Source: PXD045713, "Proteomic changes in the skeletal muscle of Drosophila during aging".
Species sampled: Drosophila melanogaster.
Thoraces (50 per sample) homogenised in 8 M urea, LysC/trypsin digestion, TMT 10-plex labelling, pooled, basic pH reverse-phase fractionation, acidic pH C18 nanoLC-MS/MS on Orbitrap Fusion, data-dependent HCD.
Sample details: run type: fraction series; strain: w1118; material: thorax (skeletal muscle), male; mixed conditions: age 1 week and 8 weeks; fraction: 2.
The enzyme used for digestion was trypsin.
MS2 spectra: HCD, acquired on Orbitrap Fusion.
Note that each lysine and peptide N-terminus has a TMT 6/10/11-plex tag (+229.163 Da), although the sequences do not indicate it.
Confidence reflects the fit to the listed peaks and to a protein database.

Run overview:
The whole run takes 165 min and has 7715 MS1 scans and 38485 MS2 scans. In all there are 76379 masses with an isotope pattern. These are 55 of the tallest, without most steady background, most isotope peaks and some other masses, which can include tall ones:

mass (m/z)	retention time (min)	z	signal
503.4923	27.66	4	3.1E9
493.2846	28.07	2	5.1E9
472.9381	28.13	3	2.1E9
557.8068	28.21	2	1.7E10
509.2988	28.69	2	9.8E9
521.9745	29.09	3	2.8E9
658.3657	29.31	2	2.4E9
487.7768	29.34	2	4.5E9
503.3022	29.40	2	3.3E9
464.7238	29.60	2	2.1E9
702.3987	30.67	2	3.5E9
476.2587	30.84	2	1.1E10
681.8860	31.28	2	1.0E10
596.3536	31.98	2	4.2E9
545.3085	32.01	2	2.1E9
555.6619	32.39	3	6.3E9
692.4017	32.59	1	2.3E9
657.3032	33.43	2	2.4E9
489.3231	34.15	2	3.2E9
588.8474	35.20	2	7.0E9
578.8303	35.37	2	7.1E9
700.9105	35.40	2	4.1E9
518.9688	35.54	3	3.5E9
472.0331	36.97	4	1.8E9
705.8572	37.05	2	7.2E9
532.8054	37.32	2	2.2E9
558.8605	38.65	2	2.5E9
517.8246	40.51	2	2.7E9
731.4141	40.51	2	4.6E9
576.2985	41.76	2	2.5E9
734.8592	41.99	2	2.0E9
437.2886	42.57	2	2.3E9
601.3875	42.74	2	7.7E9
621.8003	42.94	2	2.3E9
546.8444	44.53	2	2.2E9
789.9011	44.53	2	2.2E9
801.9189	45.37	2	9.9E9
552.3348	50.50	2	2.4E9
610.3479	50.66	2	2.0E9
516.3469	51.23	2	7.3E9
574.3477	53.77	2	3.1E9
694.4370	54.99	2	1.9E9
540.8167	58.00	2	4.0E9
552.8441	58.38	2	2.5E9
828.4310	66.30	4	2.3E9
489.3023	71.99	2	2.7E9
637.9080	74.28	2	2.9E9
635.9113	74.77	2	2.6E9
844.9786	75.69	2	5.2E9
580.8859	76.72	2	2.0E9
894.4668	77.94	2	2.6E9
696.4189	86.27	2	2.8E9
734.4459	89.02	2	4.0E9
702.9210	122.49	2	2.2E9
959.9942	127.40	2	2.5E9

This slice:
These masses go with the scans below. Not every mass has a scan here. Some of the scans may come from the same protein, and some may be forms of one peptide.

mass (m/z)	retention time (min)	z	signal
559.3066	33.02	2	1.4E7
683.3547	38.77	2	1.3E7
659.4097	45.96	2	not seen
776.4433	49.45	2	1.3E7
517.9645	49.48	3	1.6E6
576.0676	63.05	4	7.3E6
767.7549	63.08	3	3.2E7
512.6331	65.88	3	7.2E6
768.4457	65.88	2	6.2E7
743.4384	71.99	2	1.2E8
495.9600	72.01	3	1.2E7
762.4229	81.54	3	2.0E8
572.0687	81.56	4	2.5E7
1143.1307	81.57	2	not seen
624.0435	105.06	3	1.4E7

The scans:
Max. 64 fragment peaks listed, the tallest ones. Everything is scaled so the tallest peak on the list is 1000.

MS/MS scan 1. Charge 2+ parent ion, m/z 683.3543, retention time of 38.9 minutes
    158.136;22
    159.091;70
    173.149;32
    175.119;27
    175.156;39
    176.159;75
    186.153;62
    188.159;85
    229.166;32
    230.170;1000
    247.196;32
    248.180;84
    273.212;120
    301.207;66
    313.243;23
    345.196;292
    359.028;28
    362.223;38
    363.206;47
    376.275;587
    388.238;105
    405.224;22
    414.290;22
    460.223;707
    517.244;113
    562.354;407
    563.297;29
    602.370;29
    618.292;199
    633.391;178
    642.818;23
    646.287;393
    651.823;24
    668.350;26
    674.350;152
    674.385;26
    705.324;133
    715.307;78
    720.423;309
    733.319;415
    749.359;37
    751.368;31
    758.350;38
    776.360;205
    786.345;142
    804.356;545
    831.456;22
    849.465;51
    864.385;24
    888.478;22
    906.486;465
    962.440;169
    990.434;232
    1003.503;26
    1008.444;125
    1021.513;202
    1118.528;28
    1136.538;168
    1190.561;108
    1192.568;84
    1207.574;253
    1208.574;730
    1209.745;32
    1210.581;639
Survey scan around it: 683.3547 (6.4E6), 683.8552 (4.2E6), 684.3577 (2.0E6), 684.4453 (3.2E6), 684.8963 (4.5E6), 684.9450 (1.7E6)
Marked peaks: 376.275 y1, 562.354 y2, 633.391 y3, 720.423 y4, 849.465 y5, 906.486 y6, 1021.513 y7, 345.196 b1, 460.223 b2, 517.244 b3, 646.287 b4, 733.319 b5, 804.356 b6, 990.434 b7, 831.456 y5-H2O, 888.478 y6-H2O, 1003.503 y7-H2O, 715.307 b5-H2O, 786.345 b6-H2O, 618.292 a4, 705.324 a5, 776.360 a6, 962.440 a7, 674.350 precursor-H2O^2, 159.091 imm(W), 230.170 tag ion
Best candidate: DDGESAWK
Conf.: 99%

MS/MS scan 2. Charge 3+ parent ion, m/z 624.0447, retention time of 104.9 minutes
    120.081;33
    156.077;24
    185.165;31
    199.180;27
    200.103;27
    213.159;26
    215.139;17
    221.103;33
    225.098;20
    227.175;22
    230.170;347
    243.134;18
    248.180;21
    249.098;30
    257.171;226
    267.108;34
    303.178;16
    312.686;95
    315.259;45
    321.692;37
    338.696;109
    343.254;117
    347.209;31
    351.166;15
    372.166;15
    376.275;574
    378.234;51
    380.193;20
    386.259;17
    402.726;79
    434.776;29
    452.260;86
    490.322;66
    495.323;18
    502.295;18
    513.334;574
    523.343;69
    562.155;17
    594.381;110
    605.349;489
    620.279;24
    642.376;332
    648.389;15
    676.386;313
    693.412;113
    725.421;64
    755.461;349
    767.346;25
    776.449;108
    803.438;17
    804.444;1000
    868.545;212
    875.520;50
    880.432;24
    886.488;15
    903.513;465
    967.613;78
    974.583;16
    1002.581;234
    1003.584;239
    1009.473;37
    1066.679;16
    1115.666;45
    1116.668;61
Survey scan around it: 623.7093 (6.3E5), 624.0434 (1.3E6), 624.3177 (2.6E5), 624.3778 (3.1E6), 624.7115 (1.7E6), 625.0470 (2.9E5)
Marked peaks: 376.275 y1, 513.334 y2, 257.171 y2^2, 642.376 y3, 321.692 y3^2, 755.461 y4, 378.234 y4^2, 868.545 y5, 434.776 y5^2, 967.613 y6, 1066.679 y7, 343.254 b1, 490.322 b2, 605.349 b3, 676.386 b4, 804.444 b5, 903.513 b6, 1002.581 b7, 1115.666 b8, 495.323 y2-H2O, 312.686 y3-H2O^2, 886.488 b6-NH3, 315.259 a1, 648.389 a4, 776.449 a5, 875.520 a6, 974.583 a7, 185.165 internal-VI-CO, 199.180 internal-IL-CO, 200.103 internal-AQ, 213.159 internal-VI, 215.139 internal-LE-CO, 227.175 internal-IL, 243.134 internal-LE, 249.098 internal-EH-H2O, 267.108 internal-EH, 380.193 internal-LEH, 120.081 imm(F), 230.170 tag ion, 1003.584 b7 iso1, 1116.668 b8 iso1
Best candidate: IFDAQVVILEHK
Conf.: 99%

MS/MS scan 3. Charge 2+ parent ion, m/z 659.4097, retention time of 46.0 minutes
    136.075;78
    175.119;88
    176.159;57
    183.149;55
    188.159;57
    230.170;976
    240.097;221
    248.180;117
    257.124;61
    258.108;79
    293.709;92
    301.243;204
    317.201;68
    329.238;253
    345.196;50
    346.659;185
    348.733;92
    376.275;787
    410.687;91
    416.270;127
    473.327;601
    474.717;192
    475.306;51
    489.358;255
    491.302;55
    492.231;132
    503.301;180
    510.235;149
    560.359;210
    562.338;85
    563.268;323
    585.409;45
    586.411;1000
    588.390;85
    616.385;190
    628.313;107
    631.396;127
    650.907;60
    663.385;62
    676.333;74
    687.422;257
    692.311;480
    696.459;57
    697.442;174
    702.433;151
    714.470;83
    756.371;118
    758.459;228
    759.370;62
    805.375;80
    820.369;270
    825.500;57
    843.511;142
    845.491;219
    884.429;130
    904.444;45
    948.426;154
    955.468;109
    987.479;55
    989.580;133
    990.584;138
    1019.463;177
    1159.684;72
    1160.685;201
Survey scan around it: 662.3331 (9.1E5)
Marked peaks: 376.275 y1, 473.327 y2, 560.359 y3, 631.396 y4, 702.433 y5, 989.580 y8, 329.238 b1, 416.270 b2, 503.301 b3, 616.385 b4, 687.422 b5, 758.459 b6, 845.491 b7, 301.243 a1, 475.306 a3, 588.390 a4, 230.170 tag ion, 990.584 y8 iso1
Best candidate: VSSLAASPK
Conf.: 99%

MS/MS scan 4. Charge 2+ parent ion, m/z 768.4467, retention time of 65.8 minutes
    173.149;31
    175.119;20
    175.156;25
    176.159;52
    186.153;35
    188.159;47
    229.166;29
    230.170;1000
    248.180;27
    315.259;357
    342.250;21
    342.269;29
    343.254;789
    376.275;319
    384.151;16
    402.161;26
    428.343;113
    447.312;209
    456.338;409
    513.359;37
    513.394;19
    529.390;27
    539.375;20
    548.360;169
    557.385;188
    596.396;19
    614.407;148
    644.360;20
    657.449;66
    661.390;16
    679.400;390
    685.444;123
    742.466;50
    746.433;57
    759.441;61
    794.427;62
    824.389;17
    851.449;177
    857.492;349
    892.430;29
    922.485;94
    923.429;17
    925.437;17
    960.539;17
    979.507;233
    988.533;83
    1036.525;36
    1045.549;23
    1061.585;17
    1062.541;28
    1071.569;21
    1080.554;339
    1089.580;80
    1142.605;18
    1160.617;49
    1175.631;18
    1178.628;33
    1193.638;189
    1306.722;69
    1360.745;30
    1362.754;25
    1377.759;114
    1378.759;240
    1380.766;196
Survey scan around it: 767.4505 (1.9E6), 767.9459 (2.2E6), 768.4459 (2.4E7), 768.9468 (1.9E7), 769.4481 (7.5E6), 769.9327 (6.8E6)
Marked peaks: 376.275 y1, 447.312 y2, 548.360 y3, 679.400 y4, 794.427 y5, 851.449 y6, 922.485 y7, 979.507 y8, 1080.554 y9, 1193.638 y10, 343.254 b1, 456.338 b2, 557.385 b3, 614.407 b4, 685.444 b5, 742.466 b6, 857.492 b7, 988.533 b8, 1089.580 b9, 1160.617 b10, 661.390 y4-H2O, 1062.541 y9-H2O, 1175.631 y10-H2O, 539.375 b3-H2O, 596.396 b4-H2O, 1071.569 b9-H2O, 1142.605 b10-H2O, 315.259 a1, 428.343 a2, 529.390 a3, 657.449 a5, 960.539 a8, 1061.585 a9, 759.441 precursor-H2O^2, 230.170 tag ion
Best candidate: LITGAGDMTAK
Conf.: 99%

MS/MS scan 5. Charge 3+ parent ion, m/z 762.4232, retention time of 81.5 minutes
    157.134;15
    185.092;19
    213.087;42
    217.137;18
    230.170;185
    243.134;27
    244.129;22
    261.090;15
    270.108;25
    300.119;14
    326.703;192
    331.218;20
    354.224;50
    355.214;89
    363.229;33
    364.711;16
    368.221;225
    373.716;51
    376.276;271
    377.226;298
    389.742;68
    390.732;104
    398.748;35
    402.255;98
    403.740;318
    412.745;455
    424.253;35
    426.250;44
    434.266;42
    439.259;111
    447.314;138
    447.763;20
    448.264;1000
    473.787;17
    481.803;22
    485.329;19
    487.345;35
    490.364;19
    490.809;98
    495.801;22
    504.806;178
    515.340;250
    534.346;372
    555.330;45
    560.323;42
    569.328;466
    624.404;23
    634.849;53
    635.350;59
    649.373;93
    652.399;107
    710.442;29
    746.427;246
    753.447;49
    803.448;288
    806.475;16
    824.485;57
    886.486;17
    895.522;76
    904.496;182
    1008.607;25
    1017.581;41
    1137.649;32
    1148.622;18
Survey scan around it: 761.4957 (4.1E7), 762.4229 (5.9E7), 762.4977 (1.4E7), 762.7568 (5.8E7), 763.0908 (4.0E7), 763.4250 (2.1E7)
Marked peaks: 376.276 y1, 447.314 y2, 534.346 y3, 649.373 y4, 746.427 y5, 373.716 y5^2, 803.448 y6, 904.496 y7, 1017.581 y8, 1148.622 y9, 331.218 b1, 402.255 b2, 515.340 b3, 652.399 b4, 326.703 b4^2, 753.447 b5, 377.226 b5^2, 824.485 b6, 412.745 b6^2, 895.522 b7, 448.264 b7^2, 1008.607 b8, 504.806 b8^2, 1137.649 b9, 569.328 b9^2, 634.849 b10^2, 364.711 y5-H2O^2, 886.486 y7-H2O, 368.221 b5-H2O^2, 806.475 b6-H2O, 403.740 b6-H2O^2, 439.259 b7-H2O^2, 495.801 b8-H2O^2, 560.323 b9-H2O^2, 487.345 a3, 624.404 a4, 185.092 internal-PD-CO, 213.087 internal-PD, 243.134 internal-IE, 244.129 internal-TAA, 261.090 internal-EM, 270.108 internal-GPD, 300.119 internal-PDS, 230.170 tag ion, 635.350 b10^2 iso1
Best candidate: TAIHTAAIEMLTGPDSAK
Conf.: 99%

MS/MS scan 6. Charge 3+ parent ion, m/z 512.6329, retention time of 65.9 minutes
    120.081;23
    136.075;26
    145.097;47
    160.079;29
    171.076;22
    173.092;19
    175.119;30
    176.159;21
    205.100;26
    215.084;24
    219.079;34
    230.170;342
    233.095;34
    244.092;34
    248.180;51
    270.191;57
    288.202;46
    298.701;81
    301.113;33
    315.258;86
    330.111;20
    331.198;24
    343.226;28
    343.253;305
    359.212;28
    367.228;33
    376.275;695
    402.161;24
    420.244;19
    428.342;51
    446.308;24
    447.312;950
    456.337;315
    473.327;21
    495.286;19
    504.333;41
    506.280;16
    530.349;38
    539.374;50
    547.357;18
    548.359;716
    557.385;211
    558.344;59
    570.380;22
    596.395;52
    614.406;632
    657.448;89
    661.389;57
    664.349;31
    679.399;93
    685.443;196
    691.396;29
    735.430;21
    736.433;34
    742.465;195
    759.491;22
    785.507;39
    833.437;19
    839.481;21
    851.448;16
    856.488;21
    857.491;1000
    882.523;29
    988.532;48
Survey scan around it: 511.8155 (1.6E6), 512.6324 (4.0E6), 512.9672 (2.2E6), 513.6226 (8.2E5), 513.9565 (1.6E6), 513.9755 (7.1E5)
The same neutral mass as scan 4, at another charge and at about the same time. Recurring here: that scan's b6, b7, b8, y1, y2, y3, y4 and y6.
Marked peaks: 376.275 y1, 447.312 y2, 548.359 y3, 679.399 y4, 851.448 y6, 343.253 b1, 456.337 b2, 557.385 b3, 614.406 b4, 685.443 b5, 742.465 b6, 857.491 b7, 988.532 b8, 530.349 y3-H2O, 661.389 y4-H2O, 331.198 y4-H2O^2, 833.437 y6-H2O, 539.374 b3-H2O, 596.395 b4-H2O, 839.481 b7-H2O, 315.258 a1, 428.342 a2, 657.448 a5, 145.097 internal-TA-CO, 173.092 internal-TA, 205.100 internal-MT-CO, 215.084 internal-MT-H2O, 233.095 internal-MT, 244.092 internal-AGD, 301.113 internal-GAGD, 230.170 tag ion
Best candidate: LITGAGDMTAK
Conf.: 99%

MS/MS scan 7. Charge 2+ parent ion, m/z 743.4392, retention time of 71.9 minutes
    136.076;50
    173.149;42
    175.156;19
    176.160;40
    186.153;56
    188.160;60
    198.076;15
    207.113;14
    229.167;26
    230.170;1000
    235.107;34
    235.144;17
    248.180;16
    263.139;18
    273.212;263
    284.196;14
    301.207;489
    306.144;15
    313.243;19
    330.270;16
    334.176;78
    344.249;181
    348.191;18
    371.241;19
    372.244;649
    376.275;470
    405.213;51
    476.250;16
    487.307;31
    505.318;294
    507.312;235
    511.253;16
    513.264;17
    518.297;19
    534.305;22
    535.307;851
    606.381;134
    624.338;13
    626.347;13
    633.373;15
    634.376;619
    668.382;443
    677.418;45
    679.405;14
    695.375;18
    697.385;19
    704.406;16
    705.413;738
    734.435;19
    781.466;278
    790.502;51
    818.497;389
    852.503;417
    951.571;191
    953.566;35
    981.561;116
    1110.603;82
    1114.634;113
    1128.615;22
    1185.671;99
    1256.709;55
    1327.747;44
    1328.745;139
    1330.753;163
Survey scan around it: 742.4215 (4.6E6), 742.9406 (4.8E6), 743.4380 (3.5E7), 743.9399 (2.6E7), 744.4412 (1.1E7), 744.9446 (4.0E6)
Marked peaks: 376.275 y1, 505.318 y2, 668.382 y3, 781.466 y4, 852.503 y5, 951.571 y6, 1114.634 y7, 1185.671 y8, 301.207 b1, 372.244 b2, 535.307 b3, 634.376 b4, 705.413 b5, 818.497 b6, 981.561 b7, 1110.603 b8, 487.307 y2-H2O, 273.212 a1, 344.249 a2, 507.312 a3, 606.381 a4, 677.418 a5, 790.502 a6, 953.566 a7, 734.435 precursor-H2O^2, 207.113 internal-AY-CO, 235.107 internal-AY, 235.144 internal-YV-CO, 263.139 internal-YV, 284.196 internal-VAL, 334.176 internal-AYV, 348.191 internal-ALY, 405.213 internal-AYVA, 136.076 imm(Y), 230.170 tag ion
Best candidate: AAYVALYEK
Conf.: 99%

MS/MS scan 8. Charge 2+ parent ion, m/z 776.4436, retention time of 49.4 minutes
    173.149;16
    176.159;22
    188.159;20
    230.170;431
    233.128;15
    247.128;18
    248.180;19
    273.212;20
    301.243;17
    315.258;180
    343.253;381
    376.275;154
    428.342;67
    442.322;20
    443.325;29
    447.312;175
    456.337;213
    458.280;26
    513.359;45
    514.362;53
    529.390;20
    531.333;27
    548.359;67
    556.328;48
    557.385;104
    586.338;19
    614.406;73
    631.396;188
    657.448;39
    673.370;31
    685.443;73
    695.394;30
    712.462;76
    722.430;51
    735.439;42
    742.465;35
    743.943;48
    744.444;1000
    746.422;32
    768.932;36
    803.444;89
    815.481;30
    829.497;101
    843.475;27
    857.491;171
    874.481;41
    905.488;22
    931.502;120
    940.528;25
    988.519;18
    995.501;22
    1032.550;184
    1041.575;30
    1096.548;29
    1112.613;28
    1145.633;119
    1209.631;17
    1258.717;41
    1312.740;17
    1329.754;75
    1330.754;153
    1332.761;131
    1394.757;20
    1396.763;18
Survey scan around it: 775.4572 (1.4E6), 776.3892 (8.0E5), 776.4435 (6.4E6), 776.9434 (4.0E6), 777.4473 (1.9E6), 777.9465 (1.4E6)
Against scan 4, the neutral mass is about 15.99 Da heavier. The peaks in common include that scan's b3, b4, b5, b6, b7, y1, y2 and y3. Moved by the same mass: that scan's y4 to 695.394, y8 to 995.501, y9 to 1096.548, y10 to 1209.631.
Marked peaks: 376.275 y1, 447.312 y2, 548.359 y3, 695.394 y4, 995.501 y8, 1096.548 y9, 1209.631 y10, 343.253 b1, 456.337 b2, 557.385 b3, 614.406 b4, 685.443 b5, 742.465 b6, 857.491 b7, 531.333 y3-NH3, 631.396 y4-CH4SO, 746.422 y5-CH4SO, 803.444 y6-CH4SO, 874.481 y7-CH4SO, 931.502 y8-CH4SO, 1032.550 y9-CH4SO, 1145.633 y10-CH4SO, 940.528 b8-CH4SO, 1041.575 b9-CH4SO, 1112.613 b10-CH4SO, 315.258 a1, 428.342 a2, 529.390 a3, 657.448 a5, 829.497 a7, 744.444 precursor-CH4SO^2, 230.170 tag ion
Best candidate: LITGAGDM[+15.9949]TAK
Conf.: 99%

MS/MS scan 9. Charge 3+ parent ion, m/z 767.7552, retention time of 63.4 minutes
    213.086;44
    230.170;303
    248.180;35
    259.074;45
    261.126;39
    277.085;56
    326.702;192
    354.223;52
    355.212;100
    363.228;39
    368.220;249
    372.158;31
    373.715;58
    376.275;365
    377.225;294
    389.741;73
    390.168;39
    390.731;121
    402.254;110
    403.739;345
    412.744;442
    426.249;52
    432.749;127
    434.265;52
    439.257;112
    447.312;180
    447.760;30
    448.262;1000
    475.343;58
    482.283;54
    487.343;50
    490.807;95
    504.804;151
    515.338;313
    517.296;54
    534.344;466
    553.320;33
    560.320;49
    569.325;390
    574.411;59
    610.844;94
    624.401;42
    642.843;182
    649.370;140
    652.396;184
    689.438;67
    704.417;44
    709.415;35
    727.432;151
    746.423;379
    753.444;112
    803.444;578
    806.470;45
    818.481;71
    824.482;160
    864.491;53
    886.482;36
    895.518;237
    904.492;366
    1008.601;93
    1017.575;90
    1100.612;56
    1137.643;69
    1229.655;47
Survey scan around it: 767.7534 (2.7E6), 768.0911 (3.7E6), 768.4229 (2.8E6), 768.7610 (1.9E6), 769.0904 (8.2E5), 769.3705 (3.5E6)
Relative to scan 5, this peptide measures about 16.00 Da heavier. Recurring here: that scan's y2, y3, y4, y5, y5^2, y6, y7 and y8. Shifted by that mass, divided by the ion's charge: that scan's b10^2 to 642.843.
Marked peaks: 376.275 y1, 447.312 y2, 534.344 y3, 649.370 y4, 746.423 y5, 373.715 y5^2, 803.444 y6, 904.492 y7, 1017.575 y8, 402.254 b2, 515.338 b3, 652.396 b4, 326.702 b4^2, 753.444 b5, 377.225 b5^2, 824.482 b6, 412.744 b6^2, 895.518 b7, 448.262 b7^2, 1008.601 b8, 504.804 b8^2, 1137.643 b9, 569.325 b9^2, 642.843 b10^2, 886.482 y7-H2O, 1100.612 y9-CH4SO, 1229.655 y10-CH4SO, 368.220 b5-H2O^2, 806.470 b6-H2O, 403.739 b6-H2O^2, 439.257 b7-H2O^2, 560.320 b9-H2O^2, 487.343 a3, 624.401 a4, 213.086 internal-PD, 259.074 internal-EM[+15.9949]-H2O, 261.126 internal-M[+15.9949]L, 277.085 internal-EM[+15.9949], 372.158 internal-IEM[+15.9949]-H2O, 390.168 internal-IEM[+15.9949], 230.170 tag ion
Best candidate: TAIHTAAIEM[+15.9949]LTGPDSAK
Conf.: 99%

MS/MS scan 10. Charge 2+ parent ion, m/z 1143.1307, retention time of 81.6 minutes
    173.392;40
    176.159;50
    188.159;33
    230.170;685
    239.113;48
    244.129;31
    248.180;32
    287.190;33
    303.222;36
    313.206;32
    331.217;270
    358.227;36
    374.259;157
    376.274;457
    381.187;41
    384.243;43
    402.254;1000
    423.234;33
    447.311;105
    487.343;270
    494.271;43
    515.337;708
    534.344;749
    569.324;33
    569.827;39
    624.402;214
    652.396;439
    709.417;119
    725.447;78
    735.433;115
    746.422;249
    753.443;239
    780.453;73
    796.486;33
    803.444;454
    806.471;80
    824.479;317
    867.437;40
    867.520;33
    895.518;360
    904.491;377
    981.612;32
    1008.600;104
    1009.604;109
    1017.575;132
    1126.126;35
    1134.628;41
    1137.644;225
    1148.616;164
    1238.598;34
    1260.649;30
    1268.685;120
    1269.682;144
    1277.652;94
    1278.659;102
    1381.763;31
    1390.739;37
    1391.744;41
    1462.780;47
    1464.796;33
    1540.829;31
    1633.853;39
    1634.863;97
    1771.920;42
The same neutral mass as scan 5, in a different charge state and at about the same time. Recurring here: that scan's y1, y2, y3, y5, y6, y7, y8 and y9.
Marked peaks: 376.274 y1, 447.311 y2, 534.344 y3, 746.422 y5, 803.444 y6, 904.491 y7, 1017.575 y8, 1148.616 y9, 1277.652 y10, 1390.739 y11, 1633.853 y14, 331.217 b1, 402.254 b2, 515.337 b3, 652.396 b4, 753.443 b5, 824.479 b6, 895.518 b7, 1008.600 b8, 1137.644 b9, 569.324 b9^2, 1268.685 b10, 1381.763 b11, 384.243 b2-H2O, 735.433 b5-H2O, 806.471 b6-H2O, 1464.796 b12-H2O, 303.222 a1, 374.259 a2, 487.343 a3, 624.402 a4, 725.447 a5, 796.486 a6, 867.520 a7, 239.113 internal-HT, 244.129 internal-TAA, 381.187 internal-HTAA, 423.234 internal-AIHT, 230.170 tag ion, 569.827 b9^2 iso1, 1009.604 b8 iso1, 1269.682 b10 iso1, 1278.659 y10 iso1, 1391.744 y11 iso1
Best candidate: TAIHTAAIEMLTGPDSAK
Conf.: 99%

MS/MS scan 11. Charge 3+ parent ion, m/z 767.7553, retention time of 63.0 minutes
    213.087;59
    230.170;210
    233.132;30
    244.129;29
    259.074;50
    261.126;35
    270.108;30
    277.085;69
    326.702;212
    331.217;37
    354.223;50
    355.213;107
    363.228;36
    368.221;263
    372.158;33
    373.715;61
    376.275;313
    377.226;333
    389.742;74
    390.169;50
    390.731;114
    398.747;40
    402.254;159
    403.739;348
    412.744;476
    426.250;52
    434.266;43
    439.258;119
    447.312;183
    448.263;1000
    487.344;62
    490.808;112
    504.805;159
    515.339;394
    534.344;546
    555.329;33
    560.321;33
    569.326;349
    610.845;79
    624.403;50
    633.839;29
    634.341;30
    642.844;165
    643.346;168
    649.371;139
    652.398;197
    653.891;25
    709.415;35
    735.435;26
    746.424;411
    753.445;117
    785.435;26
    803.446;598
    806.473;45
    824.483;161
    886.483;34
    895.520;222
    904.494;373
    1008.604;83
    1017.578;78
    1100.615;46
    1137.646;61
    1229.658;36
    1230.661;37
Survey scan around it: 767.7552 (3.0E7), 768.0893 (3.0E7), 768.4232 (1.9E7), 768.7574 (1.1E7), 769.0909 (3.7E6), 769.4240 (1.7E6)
The same precursor as scan 9 and at about the same time. Shared peaks include that scan's y2, y3, y4, y5, y5^2, y6, y7 and y8.
Marked peaks: 376.275 y1, 447.312 y2, 534.344 y3, 649.371 y4, 746.424 y5, 373.715 y5^2, 803.446 y6, 904.494 y7, 1017.578 y8, 331.217 b1, 402.254 b2, 515.339 b3, 652.398 b4, 326.702 b4^2, 753.445 b5, 377.226 b5^2, 824.483 b6, 412.744 b6^2, 895.520 b7, 448.263 b7^2, 1008.604 b8, 504.805 b8^2, 1137.646 b9, 569.326 b9^2, 642.844 b10^2, 785.435 y6-H2O, 886.483 y7-H2O, 1100.615 y9-CH4SO, 1229.658 y10-CH4SO, 735.435 b5-H2O, 368.221 b5-H2O^2, 806.473 b6-H2O, 403.739 b6-H2O^2, 439.258 b7-H2O^2, 560.321 b9-H2O^2, 633.839 b10-H2O^2, 487.344 a3, 624.403 a4, 213.087 internal-PD, 233.132 internal-M[+15.9949]L-CO, 244.129 internal-TAA, 259.074 internal-EM[+15.9949]-H2O, 261.126 internal-M[+15.9949]L, 270.108 internal-GPD, 277.085 internal-EM[+15.9949], 372.158 internal-IEM[+15.9949]-H2O, 390.169 internal-IEM[+15.9949], 230.170 tag ion, 634.341 b10-H2O^2 iso1, 643.346 b10^2 iso1, 1230.661 y10-CH4SO iso1
Best candidate: TAIHTAAIEM[+15.9949]LTGPDSAK
Conf.: 99%

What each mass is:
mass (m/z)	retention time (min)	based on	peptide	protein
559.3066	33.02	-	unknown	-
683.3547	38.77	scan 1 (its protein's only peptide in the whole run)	DDGESAWK	Snap24 (rests on one peptide)
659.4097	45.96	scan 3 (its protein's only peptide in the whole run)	VSSLAASPK	XRCC1 (rests on one peptide)
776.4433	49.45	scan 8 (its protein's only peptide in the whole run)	LITGAGDM[+15.9949]TAK	eIF3i (rests on one peptide)
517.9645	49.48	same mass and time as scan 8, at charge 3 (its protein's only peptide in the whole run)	LITGAGDM[+15.9949]TAK	eIF3i (rests on one peptide)
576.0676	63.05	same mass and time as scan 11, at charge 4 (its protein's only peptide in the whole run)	TAIHTAAIEM[+15.9949]LTGPDSAK	Hsdl2 (rests on one peptide)
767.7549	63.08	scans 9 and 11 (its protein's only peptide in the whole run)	TAIHTAAIEM[+15.9949]LTGPDSAK	Hsdl2 (rests on one peptide)
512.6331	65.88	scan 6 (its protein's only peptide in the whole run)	LITGAGDMTAK	eIF3i (rests on one peptide)
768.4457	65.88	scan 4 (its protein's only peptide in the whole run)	LITGAGDMTAK	eIF3i (rests on one peptide)
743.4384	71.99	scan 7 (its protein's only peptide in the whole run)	AAYVALYEK	Acbp5 (rests on one peptide)
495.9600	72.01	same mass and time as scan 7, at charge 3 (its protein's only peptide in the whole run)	AAYVALYEK	Acbp5 (rests on one peptide)
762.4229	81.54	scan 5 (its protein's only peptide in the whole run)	TAIHTAAIEMLTGPDSAK	Hsdl2 (rests on one peptide)
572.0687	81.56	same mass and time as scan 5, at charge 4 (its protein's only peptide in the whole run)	TAIHTAAIEMLTGPDSAK	Hsdl2 (rests on one peptide)
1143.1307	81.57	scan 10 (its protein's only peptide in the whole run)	TAIHTAAIEMLTGPDSAK	Hsdl2 (rests on one peptide)
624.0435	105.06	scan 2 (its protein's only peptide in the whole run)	IFDAQVVILEHK	eRF3 (rests on one peptide)